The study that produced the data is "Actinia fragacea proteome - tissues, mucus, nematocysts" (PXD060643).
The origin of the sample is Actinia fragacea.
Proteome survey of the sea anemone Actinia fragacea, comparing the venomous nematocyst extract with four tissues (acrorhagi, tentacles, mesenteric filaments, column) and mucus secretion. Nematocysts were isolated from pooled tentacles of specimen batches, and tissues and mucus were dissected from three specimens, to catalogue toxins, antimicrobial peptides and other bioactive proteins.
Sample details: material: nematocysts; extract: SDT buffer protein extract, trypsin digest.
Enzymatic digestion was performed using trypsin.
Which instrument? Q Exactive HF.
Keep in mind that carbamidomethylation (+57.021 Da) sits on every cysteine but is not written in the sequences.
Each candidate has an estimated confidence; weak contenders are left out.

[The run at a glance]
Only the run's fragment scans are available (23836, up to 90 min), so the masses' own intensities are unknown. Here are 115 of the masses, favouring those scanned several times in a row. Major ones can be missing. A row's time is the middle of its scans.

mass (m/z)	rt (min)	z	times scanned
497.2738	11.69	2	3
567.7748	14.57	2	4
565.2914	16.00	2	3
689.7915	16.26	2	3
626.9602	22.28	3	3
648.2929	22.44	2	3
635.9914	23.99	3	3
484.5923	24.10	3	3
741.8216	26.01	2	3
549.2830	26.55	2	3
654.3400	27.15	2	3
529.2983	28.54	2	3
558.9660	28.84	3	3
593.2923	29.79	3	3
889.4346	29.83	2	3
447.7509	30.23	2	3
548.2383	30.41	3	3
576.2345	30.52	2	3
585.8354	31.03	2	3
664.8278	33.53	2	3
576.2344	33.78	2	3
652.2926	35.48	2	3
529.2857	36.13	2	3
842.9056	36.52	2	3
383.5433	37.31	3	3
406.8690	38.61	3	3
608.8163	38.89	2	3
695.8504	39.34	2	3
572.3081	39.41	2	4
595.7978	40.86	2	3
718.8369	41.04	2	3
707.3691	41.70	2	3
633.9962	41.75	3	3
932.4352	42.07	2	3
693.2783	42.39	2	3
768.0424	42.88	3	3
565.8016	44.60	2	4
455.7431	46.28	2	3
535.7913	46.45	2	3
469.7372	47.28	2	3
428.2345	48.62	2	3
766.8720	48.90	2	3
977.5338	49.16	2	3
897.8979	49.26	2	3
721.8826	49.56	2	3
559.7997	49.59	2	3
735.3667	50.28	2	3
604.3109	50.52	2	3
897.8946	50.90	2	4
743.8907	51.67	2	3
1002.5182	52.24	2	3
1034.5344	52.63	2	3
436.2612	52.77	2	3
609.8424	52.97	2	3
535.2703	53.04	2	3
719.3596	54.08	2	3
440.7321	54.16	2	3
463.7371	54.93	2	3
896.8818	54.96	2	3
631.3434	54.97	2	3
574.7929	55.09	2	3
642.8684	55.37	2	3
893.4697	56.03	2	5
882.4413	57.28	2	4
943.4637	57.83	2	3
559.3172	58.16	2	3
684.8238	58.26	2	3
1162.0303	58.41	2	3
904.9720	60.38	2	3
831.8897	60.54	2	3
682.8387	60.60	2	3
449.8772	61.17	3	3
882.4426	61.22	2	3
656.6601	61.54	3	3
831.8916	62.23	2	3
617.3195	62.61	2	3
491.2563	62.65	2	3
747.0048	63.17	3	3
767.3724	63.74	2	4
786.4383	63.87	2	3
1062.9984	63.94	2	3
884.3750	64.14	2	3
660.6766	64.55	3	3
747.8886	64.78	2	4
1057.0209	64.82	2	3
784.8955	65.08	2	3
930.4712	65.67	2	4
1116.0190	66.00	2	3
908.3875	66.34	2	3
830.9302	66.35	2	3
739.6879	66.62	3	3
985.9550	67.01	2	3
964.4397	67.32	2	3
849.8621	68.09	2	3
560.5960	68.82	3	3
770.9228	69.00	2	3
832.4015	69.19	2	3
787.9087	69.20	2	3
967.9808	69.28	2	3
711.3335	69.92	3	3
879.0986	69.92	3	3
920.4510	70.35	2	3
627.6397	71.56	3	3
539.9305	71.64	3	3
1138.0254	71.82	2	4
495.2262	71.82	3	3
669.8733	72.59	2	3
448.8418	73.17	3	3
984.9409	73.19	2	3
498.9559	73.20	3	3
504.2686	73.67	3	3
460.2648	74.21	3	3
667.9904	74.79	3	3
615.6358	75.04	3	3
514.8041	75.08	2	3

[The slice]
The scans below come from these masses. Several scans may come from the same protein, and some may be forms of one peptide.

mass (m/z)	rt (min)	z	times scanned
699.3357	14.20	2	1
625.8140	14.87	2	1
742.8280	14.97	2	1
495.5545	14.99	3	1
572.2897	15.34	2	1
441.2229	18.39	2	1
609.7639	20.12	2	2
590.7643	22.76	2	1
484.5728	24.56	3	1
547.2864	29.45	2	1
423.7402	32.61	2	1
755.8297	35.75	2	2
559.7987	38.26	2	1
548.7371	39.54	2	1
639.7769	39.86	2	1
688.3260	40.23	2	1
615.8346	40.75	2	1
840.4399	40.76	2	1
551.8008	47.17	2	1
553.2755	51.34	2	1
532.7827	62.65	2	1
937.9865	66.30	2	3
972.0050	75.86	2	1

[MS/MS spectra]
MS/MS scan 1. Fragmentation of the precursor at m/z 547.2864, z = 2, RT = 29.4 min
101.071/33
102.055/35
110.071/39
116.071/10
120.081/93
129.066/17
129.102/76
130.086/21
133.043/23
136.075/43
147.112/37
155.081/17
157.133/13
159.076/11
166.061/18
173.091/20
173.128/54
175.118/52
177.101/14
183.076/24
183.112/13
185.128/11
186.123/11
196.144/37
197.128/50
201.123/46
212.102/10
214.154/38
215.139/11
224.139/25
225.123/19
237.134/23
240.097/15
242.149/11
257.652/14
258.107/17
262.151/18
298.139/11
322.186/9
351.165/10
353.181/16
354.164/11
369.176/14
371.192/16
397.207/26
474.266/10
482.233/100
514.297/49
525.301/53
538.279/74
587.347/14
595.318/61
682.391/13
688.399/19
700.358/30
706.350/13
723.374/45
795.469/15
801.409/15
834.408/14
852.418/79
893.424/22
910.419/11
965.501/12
Fragment annotation: {"y1 +R": 175.12, "y2 +S": 262.15, "y4 +GY": 482.23, "y5 +L": 595.32, "y6 +Q": 723.37, "y7 +E": 852.42, "y8 +L": 965.50, "b2 +QL": 242.15, "b3 +E": 371.19, "y6-17": 706.35, "y7-18": 834.41, "b2-18": 224.14, "b2-17": 225.12, "b3-18": 353.18, "b3-17": 354.16, "a1": 101.07, "a2": 214.15, "p-18(2+)": 538.28, "imm. E": 102.06, "imm. Y": 136.08}
Likeliest peptide: QLEQLGYSR (prob. 99%)
Protein: phosphoethanolamine N-methyltransferase (LOC116291760, A0A6P8HIY7, Actinia tenebrosa)

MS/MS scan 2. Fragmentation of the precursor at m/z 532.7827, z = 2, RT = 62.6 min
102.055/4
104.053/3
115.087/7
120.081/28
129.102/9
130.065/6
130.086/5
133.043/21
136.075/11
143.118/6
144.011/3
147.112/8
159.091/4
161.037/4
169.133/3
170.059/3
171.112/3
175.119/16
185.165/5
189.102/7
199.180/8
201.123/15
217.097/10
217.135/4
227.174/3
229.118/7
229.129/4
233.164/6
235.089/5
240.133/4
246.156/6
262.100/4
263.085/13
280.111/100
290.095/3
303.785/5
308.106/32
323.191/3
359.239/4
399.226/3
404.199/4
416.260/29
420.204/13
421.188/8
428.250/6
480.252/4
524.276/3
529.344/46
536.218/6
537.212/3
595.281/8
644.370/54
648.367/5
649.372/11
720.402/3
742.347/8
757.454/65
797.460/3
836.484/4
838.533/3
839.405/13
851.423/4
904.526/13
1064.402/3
Fragment annotation: {"y1 +R": 175.12, "y2 +A": 246.16, "y3 +L": 359.24, "y4 +G": 416.26, "y5 +I": 529.34, "y6 +D": 644.37, "y7 +L": 757.45, "y8 +F": 904.53, "b2 +CF": 308.11, "b3 +L": 421.19, "b4 +D": 536.22, "y2-17": 229.13, "b2-18": 290.10, "a1": 133.04, "a2": 280.11, "internal IG-28": 143.12, "internal IG": 171.11, "internal LD-28": 201.12, "internal LD": 229.12, "imm. F": 120.08}
Likeliest peptide: CFLDIGLAR (prob. 99%)
Protein: Large ribosomal subunit protein uL18 (LOC116297925, A0A6P8IBE7, Actinia tenebrosa)

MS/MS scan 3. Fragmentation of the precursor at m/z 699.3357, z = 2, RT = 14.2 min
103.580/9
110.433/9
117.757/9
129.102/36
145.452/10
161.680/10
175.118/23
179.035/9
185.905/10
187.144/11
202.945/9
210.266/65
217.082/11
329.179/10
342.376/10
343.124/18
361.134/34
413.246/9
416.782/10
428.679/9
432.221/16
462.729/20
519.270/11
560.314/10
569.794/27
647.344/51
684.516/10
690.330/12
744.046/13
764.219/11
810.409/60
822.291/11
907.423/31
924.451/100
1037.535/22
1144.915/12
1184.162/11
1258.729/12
Fragment annotation: {"y1 +R": 175.12, "y3 +QE": 432.22, "y4 +K": 560.31, "y5 +S": 647.34, "y6 +Y": 810.41, "y7 +N": 924.45, "y7(2+)": 462.73, "y8 +L": 1037.54, "y8(2+)": 519.27, "y9(2+) +T": 569.79, "b4": 361.13, "y7-17": 907.42, "b4-18": 343.12, "p-18(2+)": 690.33, "internal DT": 217.08, "internal TLN": 329.18}
Likeliest peptide: GSDTLNYSKQER (prob. 99%)
Protein: Alpha-adducin-like (LOC116296815, A0A6P8HWJ8, Actinia tenebrosa)

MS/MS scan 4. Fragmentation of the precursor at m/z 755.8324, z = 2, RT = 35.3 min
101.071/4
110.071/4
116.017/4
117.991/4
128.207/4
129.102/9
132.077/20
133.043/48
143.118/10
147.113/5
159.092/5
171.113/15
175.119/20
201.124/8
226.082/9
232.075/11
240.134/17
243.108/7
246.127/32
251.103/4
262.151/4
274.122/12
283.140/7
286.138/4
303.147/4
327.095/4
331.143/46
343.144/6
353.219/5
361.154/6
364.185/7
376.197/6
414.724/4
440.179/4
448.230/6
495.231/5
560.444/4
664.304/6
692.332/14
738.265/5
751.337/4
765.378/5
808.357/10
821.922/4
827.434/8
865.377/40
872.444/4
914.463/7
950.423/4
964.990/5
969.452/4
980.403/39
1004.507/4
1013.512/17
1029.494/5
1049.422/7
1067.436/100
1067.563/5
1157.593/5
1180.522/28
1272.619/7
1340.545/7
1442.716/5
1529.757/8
Fragment annotation: {"y1 +R": 175.12, "y2 +S": 262.15, "y3 +W": 448.23, "y5 +SE": 664.30, "y6 +S": 751.34, "y7 +G": 808.36, "y8 +G": 865.38, "y9 +D": 980.40, "y10 +S": 1067.44, "y11 +L": 1180.52, "y12 +C": 1340.55, "b2 +VA": 171.11, "b3 +C": 331.14, "y10-18": 1049.42, "a2": 143.12, "a3": 303.15, "internal LS": 201.12, "internal AC": 232.08, "internal CL-28": 246.13, "internal CL": 274.12, "internal CLS-18": 343.14, "internal CLS": 361.15, "imm. C(cam)": 133.04, "imm. W": 159.09}
Likeliest peptide: VACLSDGGSSEWSR (prob. 99%)
Protein: Fibronectin type-III domain-containing protein 3A-like (LOC116297144, A0A6P8I0V7, Actinia tenebrosa)

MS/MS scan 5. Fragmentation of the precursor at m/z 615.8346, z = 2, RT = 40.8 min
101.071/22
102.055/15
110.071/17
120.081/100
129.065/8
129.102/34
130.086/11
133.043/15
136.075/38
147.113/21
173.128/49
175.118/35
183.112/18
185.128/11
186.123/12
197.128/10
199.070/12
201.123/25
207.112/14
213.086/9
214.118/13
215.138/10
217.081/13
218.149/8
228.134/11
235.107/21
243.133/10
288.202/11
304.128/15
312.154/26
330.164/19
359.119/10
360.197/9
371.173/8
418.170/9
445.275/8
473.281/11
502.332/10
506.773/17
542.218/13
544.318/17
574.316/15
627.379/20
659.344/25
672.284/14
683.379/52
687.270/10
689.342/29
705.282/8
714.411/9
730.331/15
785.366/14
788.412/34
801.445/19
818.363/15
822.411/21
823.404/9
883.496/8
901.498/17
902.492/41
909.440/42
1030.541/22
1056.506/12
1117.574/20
Fragment annotation: {"y1 +K": 147.11, "y2 +A": 218.15, "y4 +NL": 445.28, "y5 +E": 574.32, "y6 +D": 689.34, "y7 +V": 788.41, "y8 +L": 901.50, "y9 +E": 1030.54, "y10 +S": 1117.57, "b2 +IS": 201.12, "b3 +E": 330.16, "y1-18": 129.10, "y1-17": 130.09, "y8-18": 883.50, "y9-18(2+)": 506.77, "b2-18": 183.11, "b3-18": 312.15, "a2": 173.13, "internal DEN": 359.12, "imm. E": 102.06}
Likeliest peptide: ISELVDENLAK (prob. 99%)
Protein: Uncharacterized protein LOC116306015 (LOC116306015, A0A6P8J189, Actinia tenebrosa)

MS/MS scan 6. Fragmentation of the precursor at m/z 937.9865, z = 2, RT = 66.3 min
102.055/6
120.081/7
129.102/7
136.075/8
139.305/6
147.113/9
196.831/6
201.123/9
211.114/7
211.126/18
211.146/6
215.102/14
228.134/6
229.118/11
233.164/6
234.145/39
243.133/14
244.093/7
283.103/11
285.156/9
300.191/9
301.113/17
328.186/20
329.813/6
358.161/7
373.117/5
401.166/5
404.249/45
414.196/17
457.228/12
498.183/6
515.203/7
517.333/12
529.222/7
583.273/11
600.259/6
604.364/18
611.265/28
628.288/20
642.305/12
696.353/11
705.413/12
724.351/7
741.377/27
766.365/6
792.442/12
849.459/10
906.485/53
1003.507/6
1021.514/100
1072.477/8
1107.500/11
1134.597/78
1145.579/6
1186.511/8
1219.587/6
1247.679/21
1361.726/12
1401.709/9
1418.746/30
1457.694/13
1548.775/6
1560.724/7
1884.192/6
Fragment annotation: {"y1 +K": 147.11, "y2 +S": 234.15, "y4 +GI": 404.25, "y5 +L": 517.33, "y6 +S": 604.36, "y7 +T": 705.41, "y8 +S": 792.44, "y9 +G": 849.46, "y10 +G": 906.49, "y11 +D": 1021.51, "y12 +I": 1134.60, "y13 +L": 1247.68, "y14 +N": 1361.73, "y15 +G": 1418.75, "b2 +VD": 215.10, "b3 +I": 328.19, "b4 +E": 457.23, "b6 +GN": 628.29, "b7 +L": 741.38, "y1-18": 129.10, "y11-18": 1003.51, "y15-17": 1401.71, "b6-17": 611.27, "b7-17": 724.35, "a3": 300.19, "internal SL": 201.12, "internal NL": 228.13, "internal DI": 229.12, "internal IE": 243.13, "internal EGN-18": 283.10, "internal GNL": 285.16, "internal EGN": 301.11, "internal DIE": 358.16, "internal IEGN": 414.20, "imm. E": 102.06}
Likeliest peptide: VDIEGNLIDGGSTSLGISK (prob. 99%)
Protein: Alpha-adducin-like (LOC116296815, A0A6P8HWJ8, Actinia tenebrosa)

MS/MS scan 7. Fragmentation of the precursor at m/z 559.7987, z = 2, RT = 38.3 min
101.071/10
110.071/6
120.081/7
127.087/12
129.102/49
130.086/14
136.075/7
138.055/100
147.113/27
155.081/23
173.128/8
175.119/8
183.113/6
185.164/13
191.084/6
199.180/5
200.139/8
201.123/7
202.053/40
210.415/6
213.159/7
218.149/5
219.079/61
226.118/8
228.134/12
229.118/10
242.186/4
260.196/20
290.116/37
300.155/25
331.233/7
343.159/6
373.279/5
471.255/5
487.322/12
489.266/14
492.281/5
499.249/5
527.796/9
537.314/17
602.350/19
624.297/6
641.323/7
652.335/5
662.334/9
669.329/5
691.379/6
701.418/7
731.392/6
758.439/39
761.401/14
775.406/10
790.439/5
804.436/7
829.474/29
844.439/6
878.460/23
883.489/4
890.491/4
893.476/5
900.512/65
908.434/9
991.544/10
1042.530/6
Fragment annotation: {"y1 +K": 147.11, "y2 +L": 260.20, "y3 +L": 373.28, "y4 +N": 487.32, "y5 +D": 602.35, "y6 +V": 701.42, "y7 +G": 758.44, "y8 +A": 829.47, "y9 +A": 900.51, "b2 +AM(ox)": 219.08, "b3 +A": 290.12, "y1-18": 129.10, "y1-17": 130.09, "y9-17": 883.49, "b2-64": 155.08, "b3-64": 226.12, "a2": 191.08, "p-64(2+)": 527.80, "internal AGV": 228.13, "internal DNL": 343.16}
Likeliest peptide: AM(ox)AAGVDNLLK (prob. 99%)
Protein: Alpha-adducin-like (LOC116296815, A0A6P8HWJ8, Actinia tenebrosa)
Likely interfering peptide: KLFELPSSAK, charge 2, m/z 560.32; its peaks: y2 218.15, b2 242.19, y5 489.27, y7 731.39, y8 878.46, y9 991.54

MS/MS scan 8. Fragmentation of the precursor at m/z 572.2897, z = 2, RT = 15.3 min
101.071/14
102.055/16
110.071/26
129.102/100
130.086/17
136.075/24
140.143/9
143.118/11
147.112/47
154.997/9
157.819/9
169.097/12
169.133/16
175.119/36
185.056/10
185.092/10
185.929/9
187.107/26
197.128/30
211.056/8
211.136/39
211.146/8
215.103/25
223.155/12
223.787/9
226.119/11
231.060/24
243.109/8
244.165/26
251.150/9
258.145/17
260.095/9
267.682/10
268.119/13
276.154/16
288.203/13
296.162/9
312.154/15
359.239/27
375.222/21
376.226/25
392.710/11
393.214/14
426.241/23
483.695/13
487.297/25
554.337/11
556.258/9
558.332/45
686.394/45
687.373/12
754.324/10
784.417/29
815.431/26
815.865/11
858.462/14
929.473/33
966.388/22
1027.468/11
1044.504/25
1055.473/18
Fragment annotation: {"y1 +R": 175.12, "y2 +I": 288.20, "y3 +A": 359.24, "y4 +Q": 487.30, "y5 +A": 558.33, "y6 +Q": 686.39, "y7 +E": 815.43, "y8 +N": 929.47, "y9 +D": 1044.50, "b2 +VD": 215.10, "y9-17": 1027.47, "a2": 187.11, "imm. Q": 101.07, "imm. E": 102.06}
Likeliest peptide: VDNEQAQAIR (prob. 99%)
Protein: 6-phosphofructo-2-kinase/fructose-2, 6-bisphosphatase 2-like (LOC116287911, A0A6P8H4W3, Actinia tenebrosa)

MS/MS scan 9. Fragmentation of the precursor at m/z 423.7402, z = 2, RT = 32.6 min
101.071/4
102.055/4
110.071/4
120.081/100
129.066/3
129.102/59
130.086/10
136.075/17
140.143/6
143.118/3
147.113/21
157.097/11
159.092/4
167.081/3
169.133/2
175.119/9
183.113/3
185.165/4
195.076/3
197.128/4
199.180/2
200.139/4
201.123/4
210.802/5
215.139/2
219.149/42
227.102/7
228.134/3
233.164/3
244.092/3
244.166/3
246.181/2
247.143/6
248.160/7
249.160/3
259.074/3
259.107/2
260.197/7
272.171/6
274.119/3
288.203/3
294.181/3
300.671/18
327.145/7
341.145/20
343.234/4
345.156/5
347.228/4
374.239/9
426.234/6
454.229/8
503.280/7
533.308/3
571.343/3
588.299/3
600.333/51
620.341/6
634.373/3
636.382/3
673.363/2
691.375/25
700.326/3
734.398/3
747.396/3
Fragment annotation: {"y1 +K": 147.11, "y2 +L": 260.20, "y3 +N": 374.24, "y4 +E": 503.28, "y5 +P": 600.33, "y5(2+)": 300.67, "y6 +F": 747.40, "b2 +VF": 247.14, "y1-18": 129.10, "y1-17": 130.09, "a2": 219.15, "internal NL-28": 200.14, "internal PE": 227.10, "internal NL": 228.13, "internal EN": 244.09, "internal PEN": 341.15, "internal PENL": 454.23, "imm. E": 102.06, "imm. F": 120.08}
Likeliest peptide: VFPENLK (prob. 95%)
Protein: Uncharacterized protein LOC116291611 (LOC116291611, A0A6P8HFR5, Actinia tenebrosa)

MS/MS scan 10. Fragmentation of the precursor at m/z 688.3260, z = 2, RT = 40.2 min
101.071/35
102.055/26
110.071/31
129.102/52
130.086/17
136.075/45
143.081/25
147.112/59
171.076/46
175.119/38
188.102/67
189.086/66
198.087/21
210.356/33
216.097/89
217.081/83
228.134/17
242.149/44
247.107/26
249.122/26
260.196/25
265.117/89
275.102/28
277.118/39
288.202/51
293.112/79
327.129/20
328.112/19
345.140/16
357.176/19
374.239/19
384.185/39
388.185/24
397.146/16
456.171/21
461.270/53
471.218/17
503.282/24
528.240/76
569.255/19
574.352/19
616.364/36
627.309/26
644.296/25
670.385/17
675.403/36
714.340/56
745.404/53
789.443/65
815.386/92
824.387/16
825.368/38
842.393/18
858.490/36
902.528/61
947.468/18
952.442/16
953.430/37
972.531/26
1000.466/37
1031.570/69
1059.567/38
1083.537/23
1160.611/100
Fragment annotation: {"y3 +HDL": 384.19, "y4 +S": 471.22, "y5 +G": 528.24, "y6 +V": 627.31, "y7 +S": 714.34, "y8 +Q": 842.39, "y10 +LQ": 1083.54, "b2 +EY": 293.11, "y8-18": 824.39, "y8-17": 825.37, "y9-18": 952.44, "y9-17": 953.43, "b2-18": 275.10, "b3-18": 388.19, "b5-18": 644.30, "a1": 102.06, "a2": 265.12, "internal GSHD": 397.15, "imm. Q": 101.07, "imm. H": 110.07, "imm. Y": 136.08}
Likeliest peptide: EYLQQSVGSHDL (prob. 99%)
Protein: Uncharacterized protein LOC116306015 (LOC116306015, A0A6P8J189, Actinia tenebrosa)

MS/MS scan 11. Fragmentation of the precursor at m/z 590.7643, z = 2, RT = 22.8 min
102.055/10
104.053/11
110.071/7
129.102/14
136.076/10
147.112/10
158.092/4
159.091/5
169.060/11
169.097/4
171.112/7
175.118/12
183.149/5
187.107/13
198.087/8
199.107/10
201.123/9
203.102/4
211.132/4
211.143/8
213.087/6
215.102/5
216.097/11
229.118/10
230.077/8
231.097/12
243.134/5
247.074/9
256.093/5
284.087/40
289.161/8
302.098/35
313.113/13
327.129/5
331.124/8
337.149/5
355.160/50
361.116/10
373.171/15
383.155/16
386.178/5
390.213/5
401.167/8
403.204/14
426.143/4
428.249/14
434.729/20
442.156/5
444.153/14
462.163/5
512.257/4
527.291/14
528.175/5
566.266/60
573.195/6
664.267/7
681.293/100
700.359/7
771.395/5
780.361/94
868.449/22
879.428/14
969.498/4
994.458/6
Fragment annotation: {"y1 +R": 175.12, "y3 +GG": 289.16, "y4 +N": 403.20, "y5 +Y": 566.27, "y6 +D": 681.29, "y7 +V": 780.36, "y8 +V": 879.43, "y9 +D": 994.46, "b3 +EGD": 302.10, "b4 +V": 401.17, "y1-17": 158.09, "y4-17": 386.18, "y6-17": 664.27, "b2-18": 169.06, "b3-18": 284.09, "b4-18": 383.16, "a1": 102.06, "a4": 373.17, "internal DV-28": 187.11, "internal DV": 215.10, "imm. Y": 136.08}
Likeliest peptide: EGDVVDYNGGR (prob. 99%)
Protein: Protein disulfide-isomerase (LOC116295368, A0A6P8I2E5, Actinia tenebrosa)
Likely interfering peptide: IPTPAGTNPPSK, charge 2, m/z 590.32; its peaks: y1 147.11, b2 211.14, y4 428.25, y7 700.36, y8 771.40, y9 868.45, y10 969.50

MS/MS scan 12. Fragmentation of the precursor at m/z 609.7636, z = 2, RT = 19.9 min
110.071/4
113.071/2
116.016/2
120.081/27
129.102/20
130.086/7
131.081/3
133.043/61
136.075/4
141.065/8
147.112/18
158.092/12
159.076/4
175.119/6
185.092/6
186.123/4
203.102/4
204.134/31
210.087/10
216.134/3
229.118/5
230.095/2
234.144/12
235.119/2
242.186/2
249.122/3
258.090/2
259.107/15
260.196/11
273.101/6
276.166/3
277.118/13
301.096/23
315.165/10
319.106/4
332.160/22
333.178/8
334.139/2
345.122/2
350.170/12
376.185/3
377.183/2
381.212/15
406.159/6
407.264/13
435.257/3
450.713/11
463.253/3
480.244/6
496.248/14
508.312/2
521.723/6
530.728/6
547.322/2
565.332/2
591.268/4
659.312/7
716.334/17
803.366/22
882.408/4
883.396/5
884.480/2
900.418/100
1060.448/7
Fragment annotation: {"y1 +R": 175.12, "y2 +T": 276.17, "y4 +GY": 496.25, "y5 +Y": 659.31, "y6 +G": 716.33, "y7 +S": 803.37, "y8 +P": 900.42, "y8(2+)": 450.71, "y9 +C": 1060.45, "y9(2+)": 530.73, "b2 +GT": 159.08, "b3 +C": 319.11, "y1-17": 158.09, "y8-18": 882.41, "y8-17": 883.40, "y9-18(2+)": 521.72, "b2-18": 141.07, "b3-18": 301.10, "a2": 131.08, "internal PS": 185.09, "internal CP-28": 230.10, "internal CP": 258.09, "internal CPS": 345.12, "imm. C(cam)": 133.04, "imm. Y": 136.08}
Likeliest peptide: GTCPSGYGYTR (prob. 99%)
Protein: Kappa-actitoxin-Avd4e-like (LOC116288196, A0A6P8HE12, Actinia tenebrosa)

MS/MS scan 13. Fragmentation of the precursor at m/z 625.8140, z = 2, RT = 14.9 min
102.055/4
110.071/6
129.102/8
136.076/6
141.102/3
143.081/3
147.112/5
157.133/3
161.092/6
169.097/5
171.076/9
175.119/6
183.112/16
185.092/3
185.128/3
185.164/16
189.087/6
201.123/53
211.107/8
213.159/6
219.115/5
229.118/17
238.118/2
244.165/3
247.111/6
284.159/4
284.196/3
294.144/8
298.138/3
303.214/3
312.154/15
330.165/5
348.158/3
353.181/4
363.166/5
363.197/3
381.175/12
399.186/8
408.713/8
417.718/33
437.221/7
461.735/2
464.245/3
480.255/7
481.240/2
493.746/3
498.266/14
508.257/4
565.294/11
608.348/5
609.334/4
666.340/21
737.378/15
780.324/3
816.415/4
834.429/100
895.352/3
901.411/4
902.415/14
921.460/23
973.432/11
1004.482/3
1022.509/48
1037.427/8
Fragment annotation: {"y1 +R": 175.12, "y3 +ST": 363.20, "y4 +T": 464.25, "y5 +T": 565.29, "y6 +T": 666.34, "y7 +A": 737.38, "y8 +P": 834.43, "y8(2+)": 417.72, "y9 +S": 921.46, "y10 +T": 1022.51, "b2 +EV": 229.12, "b3 +T": 330.17, "y8-18": 816.42, "y8-18(2+)": 408.71, "b2-18": 211.11, "b3-18": 312.15, "b4-18": 399.19, "a1": 102.06, "a2": 201.12, "internal PA-28": 141.10, "internal TS-28": 161.09, "internal PA": 169.10, "internal TS-18": 171.08, "internal SP": 185.09, "internal TS": 189.09}
Likeliest peptide: EVTSPATTTSTR (prob. 99%)
Protein: Alpha-adducin-like (LOC116296815, A0A6P8HWJ8, Actinia tenebrosa)
Likely interfering peptide: VIAADGEM(ox)NASR, charge 2, m/z 625.29; its peaks: b2 213.16, b3 284.20, y7 780.32, y8 895.35, y10 1037.43

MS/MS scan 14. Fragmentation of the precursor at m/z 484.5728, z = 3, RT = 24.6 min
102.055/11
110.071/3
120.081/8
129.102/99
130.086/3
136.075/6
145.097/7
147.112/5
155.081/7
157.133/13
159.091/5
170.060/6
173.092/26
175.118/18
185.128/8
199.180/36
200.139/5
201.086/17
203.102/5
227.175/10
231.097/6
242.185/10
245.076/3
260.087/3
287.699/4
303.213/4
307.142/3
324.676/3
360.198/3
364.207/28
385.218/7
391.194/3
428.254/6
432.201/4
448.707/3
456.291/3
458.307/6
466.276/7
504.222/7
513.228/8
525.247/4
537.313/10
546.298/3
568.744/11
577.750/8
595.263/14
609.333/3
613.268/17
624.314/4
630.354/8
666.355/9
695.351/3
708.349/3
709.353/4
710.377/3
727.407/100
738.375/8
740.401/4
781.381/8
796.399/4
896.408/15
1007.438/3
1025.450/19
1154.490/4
Fragment annotation: {"y1 +R": 175.12, "y2 +K": 303.21, "y3 +Y": 466.28, "y5 +E(me)G": 666.36, "y6 +D": 781.38, "y6(2+)": 391.19, "y7 +D": 896.41, "y7(2+)": 448.71, "y8 +E": 1025.45, "y8(2+)": 513.23, "y9 +E": 1154.49, "y9(2+)": 577.75, "y10(2+) +A": 613.27, "b2 +LL": 227.18, "y5-18(2+)": 324.68, "y8-18": 1007.44, "y8-18(2+)": 504.22, "y9-18(2+)": 568.74, "a2": 199.18, "imm. E": 102.06, "imm. Y": 136.08}
Likeliest peptide: LLAEEDDE(me)GYKR (prob. 40%) or something unlisted (prob. 60%)
Protein: Large ribosomal subunit protein uL18 (LOC116297925, A0A6P8IBE7, Actinia tenebrosa), if the peptide is right

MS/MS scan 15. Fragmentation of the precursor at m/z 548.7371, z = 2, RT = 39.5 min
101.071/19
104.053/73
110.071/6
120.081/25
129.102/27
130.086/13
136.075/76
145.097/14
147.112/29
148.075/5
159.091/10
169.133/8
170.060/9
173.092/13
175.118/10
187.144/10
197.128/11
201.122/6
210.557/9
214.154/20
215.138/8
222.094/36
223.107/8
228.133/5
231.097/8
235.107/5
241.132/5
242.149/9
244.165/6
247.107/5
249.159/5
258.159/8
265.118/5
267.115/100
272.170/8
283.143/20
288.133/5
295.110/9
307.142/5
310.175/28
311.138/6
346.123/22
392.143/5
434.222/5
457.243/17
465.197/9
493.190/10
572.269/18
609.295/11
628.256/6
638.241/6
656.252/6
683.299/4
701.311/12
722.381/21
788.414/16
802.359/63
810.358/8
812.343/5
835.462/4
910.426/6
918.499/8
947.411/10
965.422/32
Fragment annotation: {"y1 +K": 147.11, "y2 +Y": 310.18, "y3 +F": 457.24, "y4 +D": 572.27, "y5 +E": 701.31, "y6 +T": 802.36, "y7 +Y": 965.42, "b2 +MY": 295.11, "y1-18": 129.10, "y1-17": 130.09, "y5-18": 683.30, "y7-18": 947.41, "a2": 267.12, "internal TE": 231.10, "internal YT-18": 247.11, "internal YT": 265.12, "internal FY-28": 283.14, "internal FY": 311.14, "internal TED": 346.12, "internal EDF": 392.14, "internal TEDF": 493.19, "imm. M": 104.05, "imm. F": 120.08, "imm. Y": 136.08}
Likeliest peptide: MYTEDFYK (prob. 99%)
Protein: phosphoethanolamine N-methyltransferase (LOC116291760, A0A6P8HIY7, Actinia tenebrosa)

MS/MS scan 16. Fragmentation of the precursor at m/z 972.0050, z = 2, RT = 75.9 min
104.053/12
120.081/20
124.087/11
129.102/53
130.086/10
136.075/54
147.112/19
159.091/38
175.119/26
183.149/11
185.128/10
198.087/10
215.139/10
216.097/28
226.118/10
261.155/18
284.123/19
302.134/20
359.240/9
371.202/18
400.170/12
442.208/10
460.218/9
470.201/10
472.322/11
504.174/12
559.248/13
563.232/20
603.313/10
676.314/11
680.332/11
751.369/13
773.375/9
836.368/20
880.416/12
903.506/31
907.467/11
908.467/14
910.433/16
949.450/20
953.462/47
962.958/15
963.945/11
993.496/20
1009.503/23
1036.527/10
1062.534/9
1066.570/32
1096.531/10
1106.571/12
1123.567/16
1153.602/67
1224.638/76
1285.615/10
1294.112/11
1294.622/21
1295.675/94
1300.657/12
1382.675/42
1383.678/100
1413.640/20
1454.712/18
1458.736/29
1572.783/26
Fragment annotation: {"y1 +R": 175.12, "y3 +LA": 359.24, "y4 +L": 472.32, "y8": 903.51, "y9 +Y": 1066.57, "y10 +S": 1153.60, "y11 +A": 1224.64, "y12 +A": 1295.68, "y13 +Y": 1458.74, "y14 +N": 1572.78, "b8-17": 773.38, "a2": 129.10, "imm. Y": 136.08}
Likeliest peptide: VGLTNYAASYCTGLLLAR (prob. 99%)
Protein: Large ribosomal subunit protein uL18 (LOC116297925, A0A6P8IBE7, Actinia tenebrosa)

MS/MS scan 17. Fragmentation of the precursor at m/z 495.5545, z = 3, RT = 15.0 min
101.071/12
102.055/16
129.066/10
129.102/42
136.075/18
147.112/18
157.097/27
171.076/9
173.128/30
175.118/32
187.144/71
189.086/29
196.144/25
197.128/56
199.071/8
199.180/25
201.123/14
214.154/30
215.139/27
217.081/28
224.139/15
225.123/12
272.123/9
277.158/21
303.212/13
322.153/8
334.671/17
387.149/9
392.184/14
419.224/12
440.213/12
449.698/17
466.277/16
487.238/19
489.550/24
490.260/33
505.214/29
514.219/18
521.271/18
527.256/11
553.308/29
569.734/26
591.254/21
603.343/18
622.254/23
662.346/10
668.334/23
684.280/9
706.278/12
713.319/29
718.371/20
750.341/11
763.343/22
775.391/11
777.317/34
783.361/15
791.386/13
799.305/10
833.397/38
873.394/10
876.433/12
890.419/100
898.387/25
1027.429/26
Fragment annotation: {"y1 +R": 175.12, "y2 +K": 303.21, "y3 +Y": 466.28, "y4 +S": 553.31, "y4(2+)": 277.16, "y5 +D": 668.33, "y5(2+)": 334.67, "y6 +D": 783.36, "y6(2+)": 392.18, "y7 +D": 898.39, "y7(2+)": 449.70, "y8 +E": 1027.43, "y8(2+)": 514.22, "y10(2+) +SE": 622.25, "y8-18(2+)": 505.21, "y9-18(2+)": 569.73, "b2-18": 224.14, "b2-17": 225.12, "b4-18": 440.21, "b6-18": 684.28, "b7-18": 799.31, "a1": 101.07, "a2": 214.15, "p-18(3+)": 489.55, "imm. E": 102.06, "imm. Y": 136.08}
Likeliest peptide: QLSEEDDDSYKR (prob. 99%)
Protein: a variant or close relative of Large ribosomal subunit protein uL18 (LOC116297925, A0A6P8IBE7, Actinia tenebrosa)

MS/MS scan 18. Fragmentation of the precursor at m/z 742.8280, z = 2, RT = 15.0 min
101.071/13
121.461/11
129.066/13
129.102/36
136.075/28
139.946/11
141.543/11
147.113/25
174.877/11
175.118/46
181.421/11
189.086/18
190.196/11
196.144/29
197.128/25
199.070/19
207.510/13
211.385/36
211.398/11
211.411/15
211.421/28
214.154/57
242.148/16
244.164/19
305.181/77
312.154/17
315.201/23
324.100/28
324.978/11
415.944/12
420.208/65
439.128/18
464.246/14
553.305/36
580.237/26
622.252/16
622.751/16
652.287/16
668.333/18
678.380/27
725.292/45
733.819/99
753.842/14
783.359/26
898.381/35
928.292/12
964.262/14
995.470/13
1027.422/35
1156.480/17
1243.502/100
Same neutral mass as scan 17, in a different charge state and at about the same time. The peaks in common include scan 17's y1, y4, y5, y6, y7, y8 and y10(2+).
Fragment annotation: {"y1 +R": 175.12, "y4 +SYK": 553.31, "y5 +D": 668.33, "y6 +D": 783.36, "y7 +D": 898.38, "y8 +E": 1027.42, "y9 +E": 1156.48, "y10 +S": 1243.50, "y10(2+)": 622.25, "b2 +QL": 242.15, "b3-17": 312.15, "a1": 101.07, "a2": 214.15, "p-18(2+)": 733.82, "imm. Y": 136.08, "y10(2+) M+1": 622.75}
Likeliest peptide: QLSEEDDDSYKR (prob. 99%)
Protein: a variant or close relative of Large ribosomal subunit protein uL18 (LOC116297925, A0A6P8IBE7, Actinia tenebrosa)

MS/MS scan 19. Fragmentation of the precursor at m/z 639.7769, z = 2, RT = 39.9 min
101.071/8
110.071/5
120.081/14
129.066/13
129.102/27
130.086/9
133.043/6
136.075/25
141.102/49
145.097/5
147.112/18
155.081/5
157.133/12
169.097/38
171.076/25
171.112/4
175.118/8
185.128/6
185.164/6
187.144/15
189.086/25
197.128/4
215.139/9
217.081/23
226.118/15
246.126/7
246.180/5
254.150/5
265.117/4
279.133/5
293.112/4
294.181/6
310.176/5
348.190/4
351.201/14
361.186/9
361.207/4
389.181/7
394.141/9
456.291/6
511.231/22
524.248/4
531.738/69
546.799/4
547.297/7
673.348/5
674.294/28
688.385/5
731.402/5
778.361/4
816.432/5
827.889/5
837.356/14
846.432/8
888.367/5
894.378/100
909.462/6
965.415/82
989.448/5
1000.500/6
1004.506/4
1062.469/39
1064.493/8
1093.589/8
Fragment annotation: {"y1 +K": 147.11, "y2 +F": 294.18, "y3 +G": 351.20, "y4 +C": 511.23, "y5 +Y": 674.29, "y6 +Y": 837.36, "y7 +G": 894.38, "y8 +A": 965.42, "y9 +P": 1062.47, "y9(2+)": 531.74, "b2 +TD": 217.08, "y1-18": 129.10, "y1-17": 130.09, "a2": 189.09, "internal AG-28": 101.07, "internal AG": 129.07, "internal PA-28": 141.10, "internal PA": 169.10, "internal PAG": 226.12, "internal PAGY": 389.18, "imm. F": 120.08, "imm. C(cam)": 133.04, "imm. Y": 136.08}
Likeliest peptide: TDPAGYYCGFK (prob. 99%)
Protein: Proteasome subunit alpha type (LOC116294897, A0A6P8HSN0, Actinia tenebrosa)

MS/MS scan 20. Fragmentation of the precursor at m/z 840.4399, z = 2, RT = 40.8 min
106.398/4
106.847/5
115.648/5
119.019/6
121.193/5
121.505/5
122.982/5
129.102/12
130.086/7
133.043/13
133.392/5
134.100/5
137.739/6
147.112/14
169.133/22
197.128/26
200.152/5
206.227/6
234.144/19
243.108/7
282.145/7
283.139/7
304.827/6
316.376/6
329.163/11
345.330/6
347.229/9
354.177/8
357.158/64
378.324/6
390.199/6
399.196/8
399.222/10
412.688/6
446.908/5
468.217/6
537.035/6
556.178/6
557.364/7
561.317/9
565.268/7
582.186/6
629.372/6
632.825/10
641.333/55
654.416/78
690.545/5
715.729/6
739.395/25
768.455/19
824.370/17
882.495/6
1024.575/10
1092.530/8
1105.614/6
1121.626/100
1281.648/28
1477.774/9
Fragment annotation: {"y1 +K": 147.11, "y2 +S": 234.14, "y3 +L": 347.23, "y5 +PI": 557.36, "y6 +P": 654.42, "y7 +N": 768.46, "y10 +GQA": 1024.58, "y11 +P": 1121.63, "y11(2+)": 561.32, "y12 +C": 1281.65, "y12(2+)": 641.33, "y14 +PV": 1477.77, "y14(2+)": 739.40, "b4": 399.22, "y1-18": 129.10, "y1-17": 130.09, "y12-17(2+)": 632.83, "b3-18": 282.15, "internal PV-28": 169.13, "internal PV": 197.13, "internal PGQ": 283.14, "internal PGQA": 354.18, "internal PVC": 357.16, "internal PGQAN": 468.22, "internal PGQANP": 565.27, "imm. C(cam)": 133.04}
Likeliest peptide: TTPVCPGQANPPILSK (prob. 99%)
Protein: Fibronectin type-III domain-containing protein 3A-like (LOC116297144, A0A6P8I0V7, Actinia tenebrosa)

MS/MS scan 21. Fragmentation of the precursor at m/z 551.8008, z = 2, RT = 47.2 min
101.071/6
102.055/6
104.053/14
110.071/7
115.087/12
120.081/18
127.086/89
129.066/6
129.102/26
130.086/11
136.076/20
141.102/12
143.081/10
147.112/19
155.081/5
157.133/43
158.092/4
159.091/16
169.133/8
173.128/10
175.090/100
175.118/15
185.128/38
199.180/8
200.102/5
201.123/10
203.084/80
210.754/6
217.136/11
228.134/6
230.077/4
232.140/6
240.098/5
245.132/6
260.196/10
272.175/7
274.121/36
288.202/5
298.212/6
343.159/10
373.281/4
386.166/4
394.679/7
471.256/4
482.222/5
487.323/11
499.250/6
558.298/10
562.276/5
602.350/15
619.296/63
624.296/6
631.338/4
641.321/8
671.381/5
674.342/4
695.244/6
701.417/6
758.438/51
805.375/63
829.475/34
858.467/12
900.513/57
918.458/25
Against scan 7, this peptide measures about 16.00 Da lighter. The peaks in common include that scan's y2, y3, y4, y5, y6, y7, y8 and y9. Shifted by that mass: scan 7's b2 to 203.08, b3 to 274.12.
Fragment annotation: {"y1 +K": 147.11, "y2 +L": 260.20, "y3 +L": 373.28, "y4 +N": 487.32, "y5 +D": 602.35, "y6 +V": 701.42, "y7 +G": 758.44, "y8 +A": 829.48, "y9 +A": 900.51, "b2 +AM": 203.08, "b3 +A": 274.12, "y1-18": 129.10, "y1-17": 130.09, "a2": 175.09, "internal AAG": 200.10, "internal AGV": 228.13, "internal DNL": 343.16, "internal GVDN": 386.17, "imm. M": 104.05}
Likeliest peptide: AMAAGVDNLLK (prob. 99%)
Protein: Alpha-adducin-like (LOC116296815, A0A6P8HWJ8, Actinia tenebrosa)

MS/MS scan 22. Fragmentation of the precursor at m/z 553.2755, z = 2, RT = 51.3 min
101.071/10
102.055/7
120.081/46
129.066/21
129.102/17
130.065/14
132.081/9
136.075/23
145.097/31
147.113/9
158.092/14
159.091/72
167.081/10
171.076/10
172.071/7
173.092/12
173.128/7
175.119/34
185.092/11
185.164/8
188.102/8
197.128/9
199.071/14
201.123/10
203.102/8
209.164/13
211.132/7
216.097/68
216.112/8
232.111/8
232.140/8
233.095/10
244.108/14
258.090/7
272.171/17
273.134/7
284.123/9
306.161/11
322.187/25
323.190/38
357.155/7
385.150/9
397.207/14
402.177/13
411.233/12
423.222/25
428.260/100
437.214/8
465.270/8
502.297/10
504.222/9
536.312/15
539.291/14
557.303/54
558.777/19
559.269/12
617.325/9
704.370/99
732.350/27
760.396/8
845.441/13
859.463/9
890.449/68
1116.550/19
Fragment annotation: {"y1 +R": 175.12, "y2 +G": 232.14, "y4 +PV": 428.26, "y5 +E": 557.30, "y6 +F": 704.37, "y7 +W": 890.45, "b2 +TN": 216.10, "b3 +W": 402.18, "y1-17": 158.09, "y4-17": 411.23, "y5-18": 539.29, "y7-17(2+)": 437.21, "b2-17": 199.07, "b3-17": 385.15, "a2": 188.10, "internal PV": 197.13, "imm. E": 102.06, "imm. F": 120.08, "imm. W": 159.09}
Likeliest peptide: TNWFEPVGR (prob. 99%)
Protein: Dimethylglycine dehydrogenase, mitochondrial-like (LOC116305412, A0A6P8IV34, Actinia tenebrosa)

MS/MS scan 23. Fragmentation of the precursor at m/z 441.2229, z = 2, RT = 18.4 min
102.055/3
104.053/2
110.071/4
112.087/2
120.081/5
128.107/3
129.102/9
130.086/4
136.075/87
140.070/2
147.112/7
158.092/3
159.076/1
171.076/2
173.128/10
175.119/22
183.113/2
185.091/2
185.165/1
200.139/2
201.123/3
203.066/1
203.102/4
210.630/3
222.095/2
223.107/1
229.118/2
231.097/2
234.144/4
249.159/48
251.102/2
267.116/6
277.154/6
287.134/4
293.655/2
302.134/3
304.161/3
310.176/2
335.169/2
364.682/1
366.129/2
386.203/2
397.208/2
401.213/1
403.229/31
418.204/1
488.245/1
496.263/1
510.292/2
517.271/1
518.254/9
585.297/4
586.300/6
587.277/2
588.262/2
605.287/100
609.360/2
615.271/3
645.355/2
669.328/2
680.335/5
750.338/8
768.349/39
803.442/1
Fragment annotation: {"y1 +R": 175.12, "y2 +E": 304.16, "y3 +V": 403.23, "y4 +D": 518.25, "y5 +S": 605.29, "y6 +Y": 768.35, "b2 +LY": 277.15, "y1-17": 158.09, "y2-17": 287.13, "y3-17": 386.20, "y5-18": 587.28, "y5-17": 588.26, "y6-18": 750.34, "a2": 249.16, "internal SD": 203.07, "internal YS-28": 223.11, "internal VE": 229.12, "internal YS": 251.10, "internal SDV": 302.13, "internal YSD": 366.13, "imm. E": 102.06, "imm. R-17": 112.09, "imm. Y": 136.08}
Likeliest peptide: LYSDVER (prob. 99%)
Protein: phosphoethanolamine N-methyltransferase (LOC116291760, A0A6P8HIY7, Actinia tenebrosa)
Likely interfering peptide: VTESTGHVLYSK, charge 3, m/z 440.90; its peaks: y1 147.11, b2 201.12, y2 234.14, y3 397.21, y4 510.29, y5 609.36, y7 803.44

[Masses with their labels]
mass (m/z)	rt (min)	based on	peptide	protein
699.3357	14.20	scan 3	GSDTLNYSKQER	Alpha-adducin-like (A0A6P8HWJ8)
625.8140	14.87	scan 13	EVTSPATTTSTR	Alpha-adducin-like (A0A6P8HWJ8)
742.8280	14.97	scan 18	QLSEEDDDSYKR	a variant or close relative of Large ribosomal subunit protein uL18 (A0A6P8IBE7)
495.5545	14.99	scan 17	QLSEEDDDSYKR	a variant or close relative of Large ribosomal subunit protein uL18 (A0A6P8IBE7)
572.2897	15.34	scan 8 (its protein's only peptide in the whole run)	VDNEQAQAIR	6-phosphofructo-2-kinase/fructose-2, 6-bisphosphatase 2-like (A0A6P8H4W3) (rests on one peptide)
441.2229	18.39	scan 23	LYSDVER	phosphoethanolamine N-methyltransferase (A0A6P8HIY7)
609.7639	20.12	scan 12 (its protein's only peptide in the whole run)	GTCPSGYGYTR	Kappa-actitoxin-Avd4e-like (A0A6P8HE12) (rests on one peptide)
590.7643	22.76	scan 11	EGDVVDYNGGR	Protein disulfide-isomerase (A0A6P8I2E5)
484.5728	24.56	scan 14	LLAEEDDE(me)GYKR (only a guess)	Large ribosomal subunit protein uL18 (A0A6P8IBE7), if the peptide is right
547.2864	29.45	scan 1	QLEQLGYSR	phosphoethanolamine N-methyltransferase (A0A6P8HIY7)
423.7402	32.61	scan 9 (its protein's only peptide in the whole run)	VFPENLK	Uncharacterized protein LOC116291611 (A0A6P8HFR5) (rests on one peptide)
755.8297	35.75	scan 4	VACLSDGGSSEWSR	Fibronectin type-III domain-containing protein 3A-like (A0A6P8I0V7)
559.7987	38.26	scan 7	AM(ox)AAGVDNLLK	Alpha-adducin-like (A0A6P8HWJ8)
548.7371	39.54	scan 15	MYTEDFYK	phosphoethanolamine N-methyltransferase (A0A6P8HIY7)
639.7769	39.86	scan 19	TDPAGYYCGFK	Proteasome subunit alpha type (A0A6P8HSN0)
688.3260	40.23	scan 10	EYLQQSVGSHDL	Uncharacterized protein LOC116306015 (A0A6P8J189)
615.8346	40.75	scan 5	ISELVDENLAK	Uncharacterized protein LOC116306015 (A0A6P8J189)
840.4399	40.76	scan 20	TTPVCPGQANPPILSK	Fibronectin type-III domain-containing protein 3A-like (A0A6P8I0V7)
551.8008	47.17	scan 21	AMAAGVDNLLK	Alpha-adducin-like (A0A6P8HWJ8)
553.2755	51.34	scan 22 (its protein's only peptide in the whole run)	TNWFEPVGR	Dimethylglycine dehydrogenase, mitochondrial-like (A0A6P8IV34) (rests on one peptide)
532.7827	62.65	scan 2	CFLDIGLAR	Large ribosomal subunit protein uL18 (A0A6P8IBE7)
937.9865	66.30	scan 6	VDIEGNLIDGGSTSLGISK	Alpha-adducin-like (A0A6P8HWJ8)
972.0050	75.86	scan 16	VGLTNYAASYCTGLLLAR	Large ribosomal subunit protein uL18 (A0A6P8IBE7)

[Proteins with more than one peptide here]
- Scans 1, 15 and 23: 3 peptides of phosphoethanolamine N-methyltransferase (LOC116291760, A0A6P8HIY7, Actinia tenebrosa). These scans cover residues 12-18, 22-30 and 165-172 of its 276 residues.
- Scans 2, 16, 17 and 18: 3 peptides of Large ribosomal subunit protein uL18 (LOC116297925, A0A6P8IBE7, Actinia tenebrosa) or of its close relatives. Scan 14 may belong here too.
- Scans 3, 6, 7, 13 and 21: 4 peptides of Alpha-adducin-like (LOC116296815, A0A6P8HWJ8, Actinia tenebrosa). These scans cover residues 105-116, 173-191, 304-314 and 379-390 of its 629 residues.
- Scans 4 and 20: 2 peptides of Fibronectin type-III domain-containing protein 3A-like (LOC116297144, A0A6P8I0V7, Actinia tenebrosa). These scans cover residues 541-554 and 560-575 of its 1124 residues.
- Scans 5 and 10: 2 peptides of Uncharacterized protein LOC116306015 (LOC116306015, A0A6P8J189, Actinia tenebrosa). These scans cover residues 296-306 and 436-447 of its 447 residues.